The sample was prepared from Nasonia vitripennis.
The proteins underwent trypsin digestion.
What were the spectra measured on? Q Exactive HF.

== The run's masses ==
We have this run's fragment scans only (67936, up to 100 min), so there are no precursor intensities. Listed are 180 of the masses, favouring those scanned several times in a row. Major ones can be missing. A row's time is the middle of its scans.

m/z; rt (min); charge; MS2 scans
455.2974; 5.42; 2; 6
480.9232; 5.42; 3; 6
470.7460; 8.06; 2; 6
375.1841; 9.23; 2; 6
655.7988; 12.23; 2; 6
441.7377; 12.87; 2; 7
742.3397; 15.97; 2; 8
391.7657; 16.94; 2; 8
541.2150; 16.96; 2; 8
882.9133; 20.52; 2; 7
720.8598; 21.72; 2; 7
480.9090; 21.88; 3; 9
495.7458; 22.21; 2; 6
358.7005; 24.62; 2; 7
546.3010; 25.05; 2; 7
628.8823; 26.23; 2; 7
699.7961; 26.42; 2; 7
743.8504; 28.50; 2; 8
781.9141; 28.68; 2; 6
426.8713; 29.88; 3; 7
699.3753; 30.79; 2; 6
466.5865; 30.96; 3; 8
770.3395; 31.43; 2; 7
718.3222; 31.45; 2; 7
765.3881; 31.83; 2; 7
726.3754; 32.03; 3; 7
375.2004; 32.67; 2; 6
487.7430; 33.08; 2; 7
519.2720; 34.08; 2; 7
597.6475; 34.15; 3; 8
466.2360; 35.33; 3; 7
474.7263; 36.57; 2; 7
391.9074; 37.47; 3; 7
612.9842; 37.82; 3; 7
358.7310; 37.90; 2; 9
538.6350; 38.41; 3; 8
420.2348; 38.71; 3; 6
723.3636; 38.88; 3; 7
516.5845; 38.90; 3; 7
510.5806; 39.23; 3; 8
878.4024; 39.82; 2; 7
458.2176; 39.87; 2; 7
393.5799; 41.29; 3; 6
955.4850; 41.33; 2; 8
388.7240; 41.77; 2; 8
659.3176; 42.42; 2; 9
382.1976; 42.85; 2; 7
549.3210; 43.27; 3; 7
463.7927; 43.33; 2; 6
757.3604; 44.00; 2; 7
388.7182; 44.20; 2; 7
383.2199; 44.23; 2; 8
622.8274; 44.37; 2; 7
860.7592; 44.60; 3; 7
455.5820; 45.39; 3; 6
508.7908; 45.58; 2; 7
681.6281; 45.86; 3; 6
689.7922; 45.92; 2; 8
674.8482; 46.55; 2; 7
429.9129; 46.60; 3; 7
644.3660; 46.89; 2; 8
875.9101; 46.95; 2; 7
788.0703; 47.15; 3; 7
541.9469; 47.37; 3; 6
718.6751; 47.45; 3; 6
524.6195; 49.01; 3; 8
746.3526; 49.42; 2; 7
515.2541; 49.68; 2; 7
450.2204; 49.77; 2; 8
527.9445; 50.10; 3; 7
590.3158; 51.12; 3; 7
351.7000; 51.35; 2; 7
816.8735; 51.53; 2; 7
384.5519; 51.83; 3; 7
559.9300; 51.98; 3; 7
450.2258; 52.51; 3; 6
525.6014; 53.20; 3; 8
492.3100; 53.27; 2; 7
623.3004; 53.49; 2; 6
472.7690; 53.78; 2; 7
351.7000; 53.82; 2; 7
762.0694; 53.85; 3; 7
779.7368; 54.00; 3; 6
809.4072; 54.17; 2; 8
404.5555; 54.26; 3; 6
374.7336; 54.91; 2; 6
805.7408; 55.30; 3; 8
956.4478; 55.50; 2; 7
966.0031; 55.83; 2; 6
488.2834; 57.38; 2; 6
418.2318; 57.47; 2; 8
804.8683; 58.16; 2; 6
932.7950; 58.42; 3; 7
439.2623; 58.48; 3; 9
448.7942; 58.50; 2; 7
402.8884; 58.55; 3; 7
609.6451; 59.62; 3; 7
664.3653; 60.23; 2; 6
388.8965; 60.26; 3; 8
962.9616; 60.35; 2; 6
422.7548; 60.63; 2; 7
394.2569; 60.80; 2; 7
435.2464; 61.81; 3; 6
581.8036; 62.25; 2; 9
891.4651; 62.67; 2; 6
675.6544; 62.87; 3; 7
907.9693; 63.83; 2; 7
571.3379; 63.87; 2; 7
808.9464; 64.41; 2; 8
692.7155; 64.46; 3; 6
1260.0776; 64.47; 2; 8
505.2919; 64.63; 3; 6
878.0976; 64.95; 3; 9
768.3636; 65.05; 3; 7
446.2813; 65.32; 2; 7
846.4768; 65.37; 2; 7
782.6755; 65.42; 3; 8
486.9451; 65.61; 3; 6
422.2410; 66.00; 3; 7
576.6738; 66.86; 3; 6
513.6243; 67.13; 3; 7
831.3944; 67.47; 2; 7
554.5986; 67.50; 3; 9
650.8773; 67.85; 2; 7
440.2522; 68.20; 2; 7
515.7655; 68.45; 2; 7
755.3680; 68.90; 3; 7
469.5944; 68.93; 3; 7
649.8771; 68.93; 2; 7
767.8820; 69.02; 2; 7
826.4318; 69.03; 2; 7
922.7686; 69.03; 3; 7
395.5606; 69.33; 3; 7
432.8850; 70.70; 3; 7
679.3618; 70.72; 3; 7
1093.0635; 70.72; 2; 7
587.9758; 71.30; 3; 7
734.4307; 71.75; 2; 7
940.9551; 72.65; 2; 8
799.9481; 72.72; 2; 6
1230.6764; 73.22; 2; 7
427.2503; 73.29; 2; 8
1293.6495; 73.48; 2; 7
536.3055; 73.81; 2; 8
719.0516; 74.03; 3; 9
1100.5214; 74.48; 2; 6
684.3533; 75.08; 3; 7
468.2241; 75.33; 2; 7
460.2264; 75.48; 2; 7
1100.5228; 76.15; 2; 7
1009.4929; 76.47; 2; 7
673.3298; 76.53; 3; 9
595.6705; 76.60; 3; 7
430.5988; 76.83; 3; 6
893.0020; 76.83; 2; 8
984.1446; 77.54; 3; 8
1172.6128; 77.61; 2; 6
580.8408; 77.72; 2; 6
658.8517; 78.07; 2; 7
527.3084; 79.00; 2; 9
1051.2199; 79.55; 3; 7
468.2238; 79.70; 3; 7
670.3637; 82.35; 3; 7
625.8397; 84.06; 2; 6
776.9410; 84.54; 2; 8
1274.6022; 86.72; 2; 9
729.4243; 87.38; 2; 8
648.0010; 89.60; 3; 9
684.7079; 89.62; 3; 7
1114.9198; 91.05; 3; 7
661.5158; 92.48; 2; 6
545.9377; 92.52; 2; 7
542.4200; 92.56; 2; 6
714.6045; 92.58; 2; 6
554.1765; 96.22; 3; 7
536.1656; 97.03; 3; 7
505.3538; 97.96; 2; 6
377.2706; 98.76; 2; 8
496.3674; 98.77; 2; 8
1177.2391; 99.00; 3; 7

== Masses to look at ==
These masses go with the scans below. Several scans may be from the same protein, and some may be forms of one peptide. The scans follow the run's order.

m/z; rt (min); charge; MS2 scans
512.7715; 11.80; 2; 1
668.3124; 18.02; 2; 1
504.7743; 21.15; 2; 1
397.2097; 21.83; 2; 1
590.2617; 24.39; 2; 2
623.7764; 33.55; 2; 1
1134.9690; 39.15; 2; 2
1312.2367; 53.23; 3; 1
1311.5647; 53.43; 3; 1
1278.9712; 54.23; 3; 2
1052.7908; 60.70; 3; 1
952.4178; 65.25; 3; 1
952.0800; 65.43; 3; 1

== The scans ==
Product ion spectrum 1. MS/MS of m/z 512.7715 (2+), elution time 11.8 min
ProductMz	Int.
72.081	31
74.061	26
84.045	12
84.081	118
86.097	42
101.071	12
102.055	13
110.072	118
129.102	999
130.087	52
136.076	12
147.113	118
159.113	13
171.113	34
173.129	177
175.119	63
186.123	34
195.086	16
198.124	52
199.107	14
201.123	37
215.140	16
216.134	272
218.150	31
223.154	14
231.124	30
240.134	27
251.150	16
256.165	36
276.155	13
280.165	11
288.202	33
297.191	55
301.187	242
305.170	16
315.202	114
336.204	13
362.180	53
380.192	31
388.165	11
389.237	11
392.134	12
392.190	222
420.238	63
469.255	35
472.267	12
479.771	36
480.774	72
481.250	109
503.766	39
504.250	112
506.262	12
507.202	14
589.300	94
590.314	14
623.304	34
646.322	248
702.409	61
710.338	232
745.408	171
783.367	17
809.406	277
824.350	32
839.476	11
Assignment: SKVSSM[+15.9949]LEK
Est. probability: 0.99
Source protein: Tetraspanin (A0A7M7LM93)
Annotated peaks:
129.102,y1-H2O
809.406,y7
216.134,b2
710.338,y6
745.408,y7-CH4SO
147.113,y1
84.081,imm. K-NH3
315.202,b3
480.774,precursor-CH4SO(2+)
297.191,b3-H2O
130.087,y1-NH3
198.124,b2-H2O
86.097,imm. L/I
503.766,precursor-H2O(2+)
469.255,y8(2+)
623.304,y5
72.081,imm. V
199.107,b2-NH3
102.055,imm. E
276.155,y2
84.045,imm. E-H2O
389.237,y3

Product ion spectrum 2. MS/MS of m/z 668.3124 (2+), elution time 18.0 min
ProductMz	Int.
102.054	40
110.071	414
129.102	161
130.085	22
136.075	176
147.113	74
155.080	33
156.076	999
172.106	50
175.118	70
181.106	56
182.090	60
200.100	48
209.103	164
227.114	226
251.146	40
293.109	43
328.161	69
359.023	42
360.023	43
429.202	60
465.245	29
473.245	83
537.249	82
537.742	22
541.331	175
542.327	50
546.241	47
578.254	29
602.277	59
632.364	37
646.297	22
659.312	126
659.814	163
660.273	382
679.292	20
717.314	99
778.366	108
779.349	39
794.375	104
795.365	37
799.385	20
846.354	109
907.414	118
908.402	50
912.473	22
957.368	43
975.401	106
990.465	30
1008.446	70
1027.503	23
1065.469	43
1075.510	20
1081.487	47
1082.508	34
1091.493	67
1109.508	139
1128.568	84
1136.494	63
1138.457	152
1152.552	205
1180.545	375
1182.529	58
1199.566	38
Assignment: REYETVETTAH
Est. probability: 0.99
Source protein: Tetraspanin (A0A7M7LM93)
Annotated peaks:
156.076,y1
110.071,imm. H
1180.545,b10
227.114,y2
1152.552,a10
136.075,imm. Y
209.103,y2-H2O
659.814,precursor-H2O(2+) M+1
1109.508,b9
659.312,precursor-H2O(2+)
907.414,b7
778.366,b6
328.161,y3
1091.493,b9-H2O
429.202,y4
102.054,imm. E
578.254,b4
Likely interfering peptide: QAYEEDEGGPSR [z=2] - y1 175.118, b2 200.100, y5 473.245, y7 717.314, y8 846.354, y9 975.401, y10 1138.457

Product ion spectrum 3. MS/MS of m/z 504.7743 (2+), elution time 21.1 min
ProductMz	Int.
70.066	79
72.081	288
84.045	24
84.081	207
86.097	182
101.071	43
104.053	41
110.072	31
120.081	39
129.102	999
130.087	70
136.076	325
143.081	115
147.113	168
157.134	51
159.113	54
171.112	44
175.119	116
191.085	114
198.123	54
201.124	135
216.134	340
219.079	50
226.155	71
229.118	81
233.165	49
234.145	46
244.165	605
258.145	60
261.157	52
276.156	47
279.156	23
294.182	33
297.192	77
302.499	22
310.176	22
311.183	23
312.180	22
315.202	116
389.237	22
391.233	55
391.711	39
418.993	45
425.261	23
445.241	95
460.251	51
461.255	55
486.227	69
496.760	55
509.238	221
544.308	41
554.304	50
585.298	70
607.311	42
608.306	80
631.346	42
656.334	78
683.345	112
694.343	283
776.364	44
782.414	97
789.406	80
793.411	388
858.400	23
Against scan 1, the neutral mass is about 15.99 Da lighter. The peaks in common include that scan's b2, b3, y1, y2 and y3. Moved by the same mass, divided by the ion's charge: that scan's y5 to 607.311, y6 to 694.343, y7 to 793.411, y8(2+) to 461.255.
Assignment: SKVSSMLEK
Est. probability: 0.99
Source protein: Tetraspanin (A0A7M7LM93)
Annotated peaks:
129.102,y1-H2O
793.411,y7
216.134,b2
72.081,imm. V
694.343,y6
84.081,imm. K-NH3
86.097,imm. L/I
147.113,y1
315.202,b3
297.192,b3-H2O
130.087,y1-NH3
258.145,y2-H2O
461.255,y8(2+)
198.123,b2-H2O
276.156,y2
607.311,y5
104.053,imm. M
84.045,imm. E-H2O
389.237,y3

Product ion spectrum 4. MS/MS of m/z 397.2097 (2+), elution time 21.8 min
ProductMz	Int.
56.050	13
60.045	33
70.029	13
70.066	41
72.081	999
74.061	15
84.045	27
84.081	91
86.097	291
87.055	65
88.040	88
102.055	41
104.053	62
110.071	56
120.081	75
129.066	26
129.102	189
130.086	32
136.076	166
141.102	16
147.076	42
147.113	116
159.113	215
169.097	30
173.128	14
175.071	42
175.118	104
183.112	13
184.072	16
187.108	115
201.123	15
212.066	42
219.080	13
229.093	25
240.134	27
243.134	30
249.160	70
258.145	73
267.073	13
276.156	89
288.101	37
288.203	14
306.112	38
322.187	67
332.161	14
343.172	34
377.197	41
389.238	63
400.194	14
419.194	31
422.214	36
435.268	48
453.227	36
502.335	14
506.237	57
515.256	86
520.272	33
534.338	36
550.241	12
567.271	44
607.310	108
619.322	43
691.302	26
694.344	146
Against scan 3, the neutral mass is about 215.13 Da lighter. Recurring here: scan 3's y1, y2, y3, y5 and y6.
Assignment: VSSMLEK
Est. probability: 0.99
Source protein: Tetraspanin (A0A7M7LM93)
Annotated peaks:
72.081,imm. V
86.097,imm. L/I
159.113,a2
129.102,y1-H2O
694.344,y6
147.113,y1
187.108,b2
607.310,y5
84.081,imm. K-NH3
276.156,y2
258.145,y2-H2O
389.238,y3
104.053,imm. M
147.076,int(SS-CO)
175.071,int(SS)
102.055,imm. E
306.112,int(SSM)
288.101,int(SSM-H2O)
60.045,imm. S
130.086,y1-NH3
419.194,int(SSML)
169.097,b2-H2O
243.134,int(LE)
84.045,imm. E-H2O
332.161,int(SML)
219.080,int(SM)

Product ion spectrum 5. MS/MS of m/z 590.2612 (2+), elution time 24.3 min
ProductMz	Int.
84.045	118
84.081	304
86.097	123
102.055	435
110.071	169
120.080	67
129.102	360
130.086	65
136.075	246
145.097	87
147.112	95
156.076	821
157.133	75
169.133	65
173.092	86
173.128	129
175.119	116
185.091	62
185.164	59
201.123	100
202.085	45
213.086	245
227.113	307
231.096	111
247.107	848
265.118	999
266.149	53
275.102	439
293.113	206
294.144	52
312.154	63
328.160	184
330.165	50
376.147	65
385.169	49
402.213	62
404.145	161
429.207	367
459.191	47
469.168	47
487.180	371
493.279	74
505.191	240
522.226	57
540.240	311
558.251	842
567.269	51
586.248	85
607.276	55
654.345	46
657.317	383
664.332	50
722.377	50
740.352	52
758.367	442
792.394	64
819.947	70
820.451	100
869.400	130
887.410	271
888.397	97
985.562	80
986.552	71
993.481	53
Against scan 2, the neutral mass is about 156.10 Da lighter. The peaks in common include that scan's y1, y2, y3 and y4.
Assignment: EYETVETTAH
Est. probability: 0.99
Source protein: Tetraspanin (A0A7M7LM93)
Annotated peaks:
265.118,a2
558.251,y5
156.076,y1
758.367,y7
275.102,b2-H2O
102.055,a1
657.317,y6
429.207,y4
540.240,y5-H2O
227.113,y2
887.410,y8
136.075,imm. Y
213.086,int(ET-H2O)
505.191,b4-H2O
293.113,b2
328.160,y3
110.071,imm. H
404.145,b3-H2O
869.400,y8-H2O
173.128,int(TV-CO)
84.045,imm. E-H2O
231.096,int(ET)
201.123,int(TV)
145.097,int(TA-CO)
173.092,int(TA)
312.154,int(ETV-H2O)
740.352,y7-H2O
330.165,int(ETV)

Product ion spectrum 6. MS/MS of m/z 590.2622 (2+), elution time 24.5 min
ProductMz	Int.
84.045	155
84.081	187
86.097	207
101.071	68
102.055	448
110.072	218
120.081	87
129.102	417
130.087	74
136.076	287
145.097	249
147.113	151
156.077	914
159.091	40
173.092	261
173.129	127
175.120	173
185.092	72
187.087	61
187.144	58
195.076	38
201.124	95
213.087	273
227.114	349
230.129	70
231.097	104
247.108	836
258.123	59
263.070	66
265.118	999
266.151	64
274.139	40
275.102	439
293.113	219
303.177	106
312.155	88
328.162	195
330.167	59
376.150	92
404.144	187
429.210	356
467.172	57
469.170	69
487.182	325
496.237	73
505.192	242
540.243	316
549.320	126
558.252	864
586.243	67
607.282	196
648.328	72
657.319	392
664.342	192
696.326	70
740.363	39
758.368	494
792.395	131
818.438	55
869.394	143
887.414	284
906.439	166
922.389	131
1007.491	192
Same precursor as scan 5 and at about the same time. Recurring here: that scan's y1, y2, y3, y4, y5, y6, y7 and y8.
Assignment: EYETVETTAH
Est. probability: 0.99
Source protein: Tetraspanin (A0A7M7LM93)
Annotated peaks:
265.118,a2
156.077,y1
558.252,y5
758.368,y7
102.055,a1
275.102,b2-H2O
657.319,y6
429.210,y4
227.114,y2
540.243,y5-H2O
136.076,imm. Y
887.414,y8
213.087,int(ET-H2O)
173.092,int(TA)
145.097,int(TA-CO)
505.192,b4-H2O
293.113,b2
110.072,imm. H
328.162,y3
404.144,b3-H2O
84.045,imm. E-H2O
869.394,y8-H2O
173.129,int(TV-CO)
231.097,int(ET)
201.124,int(TV)
312.155,int(ETV-H2O)
330.167,int(ETV)
274.139,int(TTA)
740.363,y7-H2O

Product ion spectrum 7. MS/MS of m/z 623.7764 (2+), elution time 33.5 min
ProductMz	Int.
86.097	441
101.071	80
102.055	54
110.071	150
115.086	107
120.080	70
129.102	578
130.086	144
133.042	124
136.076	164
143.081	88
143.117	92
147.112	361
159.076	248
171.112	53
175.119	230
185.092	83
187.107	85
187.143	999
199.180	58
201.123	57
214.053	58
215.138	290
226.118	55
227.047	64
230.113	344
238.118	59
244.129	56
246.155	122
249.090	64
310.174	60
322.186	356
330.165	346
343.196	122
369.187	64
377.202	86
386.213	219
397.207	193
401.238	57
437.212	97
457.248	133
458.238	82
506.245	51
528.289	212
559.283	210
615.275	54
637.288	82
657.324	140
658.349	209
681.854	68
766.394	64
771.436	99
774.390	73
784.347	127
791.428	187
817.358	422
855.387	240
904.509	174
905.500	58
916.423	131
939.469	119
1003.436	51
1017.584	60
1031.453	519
Assignment: AATM[+15.9949]AFMETEK with an M+1 precursor
Est. probability: 0.90
Source protein: Reticulon-like protein (A0A7M7T9Y5)
Annotated peaks:
129.102,y1-H2O
147.112,y1
855.387,y7
130.086,y1-NH3
784.347,y6
115.086,a2
143.081,b2
377.202,y3
637.288,y5
120.080,imm. F
244.129,b3
226.118,b3-H2O
102.055,imm. E
506.245,y4
Likely interfering peptide: TIDVC[+57.0215]EAAPNR [z=2] - y1 175.119, b2 215.138, b3 330.165, y3 386.213, y4 457.248, y5 528.289, y6 657.324, y7 817.358, y8 916.423, y9 1031.453

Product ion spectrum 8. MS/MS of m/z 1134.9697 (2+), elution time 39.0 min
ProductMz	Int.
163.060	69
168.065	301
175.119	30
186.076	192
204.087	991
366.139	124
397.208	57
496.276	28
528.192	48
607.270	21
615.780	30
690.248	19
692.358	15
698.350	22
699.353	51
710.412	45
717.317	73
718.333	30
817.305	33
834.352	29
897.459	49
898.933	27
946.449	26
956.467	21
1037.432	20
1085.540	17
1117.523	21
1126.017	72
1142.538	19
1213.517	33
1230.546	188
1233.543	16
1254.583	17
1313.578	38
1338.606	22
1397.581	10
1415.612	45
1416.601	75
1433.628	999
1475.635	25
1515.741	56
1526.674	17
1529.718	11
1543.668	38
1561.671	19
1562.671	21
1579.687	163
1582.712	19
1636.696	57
Assignment: C[+57.0215]MN[+1038.3751]DTLVSYK
Est. probability: 0.90
Source protein: Tetraspanin (A0A7M7LM93)
Annotated peaks:
1433.628,Y1
204.087,HexNAc oxonium
168.065,HexNAc-2H2O oxonium
186.076,HexNAc-H2O oxonium
1230.546,Y0
1579.687,Y1+Fuc
366.139,HexHexNAc oxonium
717.317,Y1(2+)
1636.696,Y2
397.208,y3
528.192,Hex2HexNAc oxonium
710.412,y6
615.780,Y0(2+)
834.352,b7
496.276,y4

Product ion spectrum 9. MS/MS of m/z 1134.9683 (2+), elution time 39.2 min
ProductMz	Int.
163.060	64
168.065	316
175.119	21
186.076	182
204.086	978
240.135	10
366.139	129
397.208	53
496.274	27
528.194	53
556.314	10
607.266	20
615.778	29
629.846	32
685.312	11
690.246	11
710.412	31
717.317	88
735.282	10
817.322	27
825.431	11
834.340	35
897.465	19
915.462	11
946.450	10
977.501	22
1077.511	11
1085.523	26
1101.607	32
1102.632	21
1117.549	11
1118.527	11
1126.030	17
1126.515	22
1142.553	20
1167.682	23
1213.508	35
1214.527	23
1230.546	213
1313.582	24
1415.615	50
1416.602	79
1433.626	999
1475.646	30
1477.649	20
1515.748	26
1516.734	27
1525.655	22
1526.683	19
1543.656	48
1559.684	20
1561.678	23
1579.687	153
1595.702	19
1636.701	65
Assignment: C[+57.0215]MN[+1038.3751]DTLVSYK
Est. probability: 0.90
Source protein: Tetraspanin (A0A7M7LM93)
Annotated peaks:
1433.626,Y1
204.086,HexNAc oxonium
168.065,HexNAc-2H2O oxonium
1230.546,Y0
186.076,HexNAc-H2O oxonium
1579.687,Y1+Fuc
366.139,HexHexNAc oxonium
717.317,Y1(2+)
1636.701,Y2
528.194,Hex2HexNAc oxonium
397.208,y3
834.340,b7
710.412,y6
615.778,Y0(2+)
817.322,b7-NH3
496.274,y4
825.431,y7
735.282,b6

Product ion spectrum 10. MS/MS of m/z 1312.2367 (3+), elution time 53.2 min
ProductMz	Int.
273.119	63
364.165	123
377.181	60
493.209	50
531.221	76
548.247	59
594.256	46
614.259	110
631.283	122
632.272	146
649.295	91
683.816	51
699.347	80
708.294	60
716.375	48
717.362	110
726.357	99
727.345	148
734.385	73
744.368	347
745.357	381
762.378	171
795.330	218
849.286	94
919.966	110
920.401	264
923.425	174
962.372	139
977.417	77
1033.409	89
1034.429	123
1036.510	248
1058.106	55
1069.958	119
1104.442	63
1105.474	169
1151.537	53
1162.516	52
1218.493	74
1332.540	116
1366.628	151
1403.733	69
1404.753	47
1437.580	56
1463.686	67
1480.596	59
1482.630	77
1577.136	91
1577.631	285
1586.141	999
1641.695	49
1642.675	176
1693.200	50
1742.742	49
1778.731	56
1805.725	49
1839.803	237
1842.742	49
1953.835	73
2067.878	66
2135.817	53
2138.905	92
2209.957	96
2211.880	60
Assignment: AGFTGNTLPNSC[+57.0215]C[+57.0215]TEIAANNPTC[+57.0215]DTNDIKSNTEGC[+57.0215]K with an M+2 precursor
Est. probability: 0.99
Source protein: Tetraspanin (A0A7M7LM93)
Annotated peaks:
1586.141,y28(2+)
745.357,b8-NH3
744.368,b8-H2O
1577.631,y28-NH3(2+)
920.401,y16(2+)
1036.510,y9
1839.803,y16
795.330,y7
923.425,y8
762.378,b8
1105.474,y20(2+)
1366.628,y12
632.272,b7-NH3
364.165,y3
1034.429,y18(2+)
631.283,b7-H2O
1069.958,y19(2+)
2209.957,y20
2138.905,y19
1577.136,y28-H2O(2+)
649.295,b7
977.417,y17(2+)
531.221,b6-NH3
1953.835,y17
734.385,a8
2067.878,y18
273.119,int(TGN)
377.181,b4
708.294,y6
548.247,b6
1480.596,y26(2+)
1151.537,y10
683.816,y12(2+)
493.209,y4
1641.695,y14
1742.742,y15
594.256,y5

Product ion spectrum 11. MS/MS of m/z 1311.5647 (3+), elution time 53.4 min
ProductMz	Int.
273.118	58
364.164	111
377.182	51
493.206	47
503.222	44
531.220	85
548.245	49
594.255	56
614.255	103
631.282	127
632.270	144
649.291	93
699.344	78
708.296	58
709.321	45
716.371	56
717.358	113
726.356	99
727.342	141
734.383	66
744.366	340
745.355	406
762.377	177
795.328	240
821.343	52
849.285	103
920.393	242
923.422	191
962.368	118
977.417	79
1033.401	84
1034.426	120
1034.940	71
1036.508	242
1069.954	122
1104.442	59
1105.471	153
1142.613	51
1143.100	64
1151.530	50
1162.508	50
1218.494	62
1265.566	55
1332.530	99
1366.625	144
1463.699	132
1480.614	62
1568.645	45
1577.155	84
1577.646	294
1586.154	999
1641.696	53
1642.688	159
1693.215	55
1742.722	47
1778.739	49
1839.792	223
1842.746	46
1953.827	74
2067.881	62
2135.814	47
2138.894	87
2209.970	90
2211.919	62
Assignment: AGFTGNTLPNSC[+57.0215]C[+57.0215]TEIAANNPTC[+57.0215]DTNDIKSNTEGC[+57.0215]K
Est. probability: 0.99
Source protein: Tetraspanin (A0A7M7LM93)
Annotated peaks:
1586.154,y28(2+)
745.355,b8-NH3
744.366,b8-H2O
1577.646,y28-NH3(2+)
920.393,y16(2+)
1036.508,y9
795.328,y7
1839.792,y16
923.422,y8
762.377,b8
1642.688,y29(2+)
1105.471,y20(2+)
1366.625,y12
632.270,b7-NH3
631.282,b7-H2O
1069.954,y19(2+)
1034.426,y18(2+)
364.164,y3
649.291,b7
2138.894,y19
531.220,b6-NH3
1577.155,y28-H2O(2+)
977.417,y17(2+)
1953.827,y17
734.383,a8
2067.881,y18
1480.614,y26(2+)
273.118,int(TGN)
708.296,y6
594.255,y5
1693.215,y30(2+)
1265.566,y11
1641.696,y14
821.343,y14(2+)
377.182,b4
1151.530,y10
548.245,b6
1778.739,y32(2+)
1742.722,y15
493.206,y4

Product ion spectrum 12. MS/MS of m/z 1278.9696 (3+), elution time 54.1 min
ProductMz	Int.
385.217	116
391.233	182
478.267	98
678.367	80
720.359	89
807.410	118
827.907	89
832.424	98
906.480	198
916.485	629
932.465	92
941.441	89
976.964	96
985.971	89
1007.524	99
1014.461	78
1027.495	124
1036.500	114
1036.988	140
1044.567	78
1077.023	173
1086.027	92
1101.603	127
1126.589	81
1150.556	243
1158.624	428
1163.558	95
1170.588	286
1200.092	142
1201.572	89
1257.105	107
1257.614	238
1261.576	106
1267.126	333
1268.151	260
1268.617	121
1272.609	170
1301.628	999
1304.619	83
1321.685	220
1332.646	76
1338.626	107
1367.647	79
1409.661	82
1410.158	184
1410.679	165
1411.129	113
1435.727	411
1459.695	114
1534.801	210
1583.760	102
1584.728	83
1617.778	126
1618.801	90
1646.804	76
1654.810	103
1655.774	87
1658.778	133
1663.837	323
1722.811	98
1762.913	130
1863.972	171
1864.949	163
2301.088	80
Assignment: not identified

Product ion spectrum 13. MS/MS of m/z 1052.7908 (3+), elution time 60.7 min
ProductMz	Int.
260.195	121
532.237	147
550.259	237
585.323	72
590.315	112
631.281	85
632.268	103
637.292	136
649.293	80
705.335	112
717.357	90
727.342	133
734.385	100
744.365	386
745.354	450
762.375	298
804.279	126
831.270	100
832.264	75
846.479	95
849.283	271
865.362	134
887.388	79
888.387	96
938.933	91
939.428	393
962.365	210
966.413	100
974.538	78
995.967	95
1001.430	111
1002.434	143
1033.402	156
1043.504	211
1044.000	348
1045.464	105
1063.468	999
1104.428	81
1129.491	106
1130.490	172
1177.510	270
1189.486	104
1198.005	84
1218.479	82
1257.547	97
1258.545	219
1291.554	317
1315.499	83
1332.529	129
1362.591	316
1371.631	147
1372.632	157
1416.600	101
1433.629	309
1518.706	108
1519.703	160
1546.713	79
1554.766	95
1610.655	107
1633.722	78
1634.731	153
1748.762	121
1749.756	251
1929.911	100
Compared with scan 11, the neutral mass is about 776.32 Da lighter. Shared peaks include that scan's b7 and b8. Moved by the same mass, divided by the ion's charge: scan 11's y12 to 590.315 (y5 here), y14 to 865.362 (y7 here), y15 to 966.413 (y8 here), y16 to 1063.468 (y9 here), y16(2+) to 532.237 (y9(2+) here).
Assignment: AGFTGNTLPNSC[+57.0215]C[+57.0215]TEIAANNPTC[+57.0215]DTNDIK
Est. probability: 0.90
Source protein: Tetraspanin (A0A7M7LM93)
Annotated peaks:
1063.468,y9
745.354,b8-NH3
744.365,b8-H2O
1291.554,y11
1362.591,y12
1433.629,y13
762.375,b8
1177.510,y10
532.237,y9(2+)
865.362,y7
260.195,y2
590.315,y5
705.335,y6
1610.655,b15
1045.464,y9-H2O
1189.486,y21-NH3(2+)
632.268,b7-NH3
1416.600,y13-NH3
966.413,y8
734.385,a8
631.281,b7-H2O
1198.005,y21(2+)
649.293,b7
1546.713,y14
Likely interfering peptide: LLKDDFLQQNSYSPYDR [z=2] - y4 550.259, b5 585.323, y5 637.292, y7 887.388, y8 1001.430, y9 1129.491, y10 1257.547

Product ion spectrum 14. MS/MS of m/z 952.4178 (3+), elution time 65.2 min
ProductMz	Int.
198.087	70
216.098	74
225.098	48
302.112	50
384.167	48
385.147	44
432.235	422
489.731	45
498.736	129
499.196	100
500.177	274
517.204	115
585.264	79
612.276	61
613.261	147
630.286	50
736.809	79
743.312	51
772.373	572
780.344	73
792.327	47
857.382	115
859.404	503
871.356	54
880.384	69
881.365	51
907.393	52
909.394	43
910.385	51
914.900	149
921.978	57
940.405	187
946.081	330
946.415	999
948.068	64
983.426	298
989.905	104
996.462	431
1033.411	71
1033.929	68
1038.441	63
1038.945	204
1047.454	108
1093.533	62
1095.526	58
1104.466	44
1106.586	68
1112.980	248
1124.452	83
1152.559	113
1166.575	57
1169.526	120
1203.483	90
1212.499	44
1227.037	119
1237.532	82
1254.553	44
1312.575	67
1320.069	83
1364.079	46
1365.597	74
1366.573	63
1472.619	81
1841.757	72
Assignment: QSWDIMQHDLQC[+57.0215]C[+57.0215]GVHSPQDWAR with an M+1 precursor
Est. probability: 0.99
Source protein: Tetraspanin (A0A7M7LM93)
Annotated peaks:
946.415,precursor-NH3(3+)
772.373,y6
859.404,y7
996.462,y8
432.235,y3
946.081,precursor-H2O(3+)
983.426,y16(2+)
500.177,b4-NH3
1112.980,y18(2+)
1038.945,y17-NH3(2+)
914.900,y15(2+)
613.261,b5-NH3
498.736,y8(2+)
1169.526,y19(2+)
1227.037,y20(2+)
517.204,b4
857.382,y14(2+)
1152.559,y10
1047.454,y17(2+)
989.905,b16-NH3(2+)
499.196,b4-H2O
1203.483,b20-NH3(2+)
1320.069,y21(2+)
1124.452,b9-NH3
1237.532,b10-NH3
1472.619,y12
736.809,y12(2+)
216.098,b2
1365.597,b11-NH3
1841.757,b15-NH3
1033.411,b17-NH3(2+)
198.087,b2-H2O
880.384,y21(3+)
1312.575,y11
1038.441,y17-H2O(2+)
612.276,b5-H2O
1095.526,y9
871.356,b14-H2O(2+)
743.312,b6-H2O
302.112,int(WD)
630.286,b5
225.098,int(HS)
384.167,b3-H2O
792.327,y13-NH3(2+)
489.731,y8-H2O(2+)
385.147,b3-NH3
1104.466,y18-NH3(2+)
1254.553,b10
909.394,y22(3+)

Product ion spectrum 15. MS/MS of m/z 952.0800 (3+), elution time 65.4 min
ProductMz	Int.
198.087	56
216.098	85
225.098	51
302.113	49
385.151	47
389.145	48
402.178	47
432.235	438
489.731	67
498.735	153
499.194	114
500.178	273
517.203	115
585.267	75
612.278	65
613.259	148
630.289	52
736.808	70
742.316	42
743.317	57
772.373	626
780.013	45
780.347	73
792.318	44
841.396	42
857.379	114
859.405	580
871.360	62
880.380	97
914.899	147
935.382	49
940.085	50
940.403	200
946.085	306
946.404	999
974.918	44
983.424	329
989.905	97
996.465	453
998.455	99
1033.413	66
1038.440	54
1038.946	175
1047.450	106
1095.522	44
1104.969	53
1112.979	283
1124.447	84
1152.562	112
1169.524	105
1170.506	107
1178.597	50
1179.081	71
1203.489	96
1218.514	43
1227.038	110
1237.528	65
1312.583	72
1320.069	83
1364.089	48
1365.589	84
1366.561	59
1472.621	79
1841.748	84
Assignment: QSWDIMQHDLQC[+57.0215]C[+57.0215]GVHSPQDWAR
Est. probability: 0.99
Source protein: Tetraspanin (A0A7M7LM93)
Annotated peaks:
946.404,precursor-NH3(3+)
772.373,y6
859.405,y7
996.465,y8
432.235,y3
983.424,y16(2+)
946.085,precursor-H2O(3+)
1112.979,y18(2+)
500.178,b4-NH3
1038.946,y17-NH3(2+)
498.735,y8(2+)
613.259,b5-NH3
914.899,y15(2+)
517.203,b4
857.379,y14(2+)
499.194,b4-H2O
1152.562,y10
1227.038,y20(2+)
1047.450,y17(2+)
1169.524,y19(2+)
989.905,b16-NH3(2+)
880.380,y21(3+)
1203.489,b20-NH3(2+)
216.098,b2
1124.447,b9-NH3
1365.589,b11-NH3
1841.748,b15-NH3
1320.069,y21(2+)
1472.621,y12
1312.583,y11
736.808,y12(2+)
489.731,y8-H2O(2+)
1033.413,b17-NH3(2+)
1237.528,b10-NH3
612.278,b5-H2O
743.317,b6-H2O
198.087,b2-H2O
1038.440,y17-H2O(2+)
630.289,b5
225.098,int(HS)
302.113,int(WD)
389.145,int(SWD)
385.151,b3-NH3
402.178,b3
1095.522,y9
974.918,y16-NH3(2+)
792.318,y13-NH3(2+)
1218.514,y20-NH3(2+)
841.396,y7-H2O

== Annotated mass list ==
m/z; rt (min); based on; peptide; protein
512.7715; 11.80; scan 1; SKVSSM[+15.9949]LEK; Tetraspanin (A0A7M7LM93)
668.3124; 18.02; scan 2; REYETVETTAH; Tetraspanin (A0A7M7LM93)
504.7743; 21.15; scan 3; SKVSSMLEK; Tetraspanin (A0A7M7LM93)
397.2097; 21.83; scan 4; VSSMLEK; Tetraspanin (A0A7M7LM93)
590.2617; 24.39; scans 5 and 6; EYETVETTAH; Tetraspanin (A0A7M7LM93)
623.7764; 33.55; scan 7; AATM[+15.9949]AFMETEK with an M+1 precursor; Reticulon-like protein (A0A7M7T9Y5)
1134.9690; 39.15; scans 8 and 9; C[+57.0215]MN[+1038.3751]DTLVSYK; Tetraspanin (A0A7M7LM93)
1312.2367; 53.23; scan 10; AGFTGNTLPNSC[+57.0215]C[+57.0215]TEIAANNPTC[+57.0215]DTNDIKSNTEGC[+57.0215]K with an M+2 precursor; Tetraspanin (A0A7M7LM93)
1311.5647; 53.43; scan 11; AGFTGNTLPNSC[+57.0215]C[+57.0215]TEIAANNPTC[+57.0215]DTNDIKSNTEGC[+57.0215]K; Tetraspanin (A0A7M7LM93)
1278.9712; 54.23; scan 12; unassigned; -
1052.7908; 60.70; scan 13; AGFTGNTLPNSC[+57.0215]C[+57.0215]TEIAANNPTC[+57.0215]DTNDIK; Tetraspanin (A0A7M7LM93)
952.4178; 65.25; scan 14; QSWDIMQHDLQC[+57.0215]C[+57.0215]GVHSPQDWAR with an M+1 precursor; Tetraspanin (A0A7M7LM93)
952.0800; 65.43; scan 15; QSWDIMQHDLQC[+57.0215]C[+57.0215]GVHSPQDWAR; Tetraspanin (A0A7M7LM93)

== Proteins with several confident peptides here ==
- Scans 1, 2, 3, 4, 5, 6, 8, 9, 10, 11, 13, 14 and 15: 8 peptides of Tetraspanin (A0A7M7LM93). These scans cover residues 108-126, 133-191 and 232-242 of its 242 residues.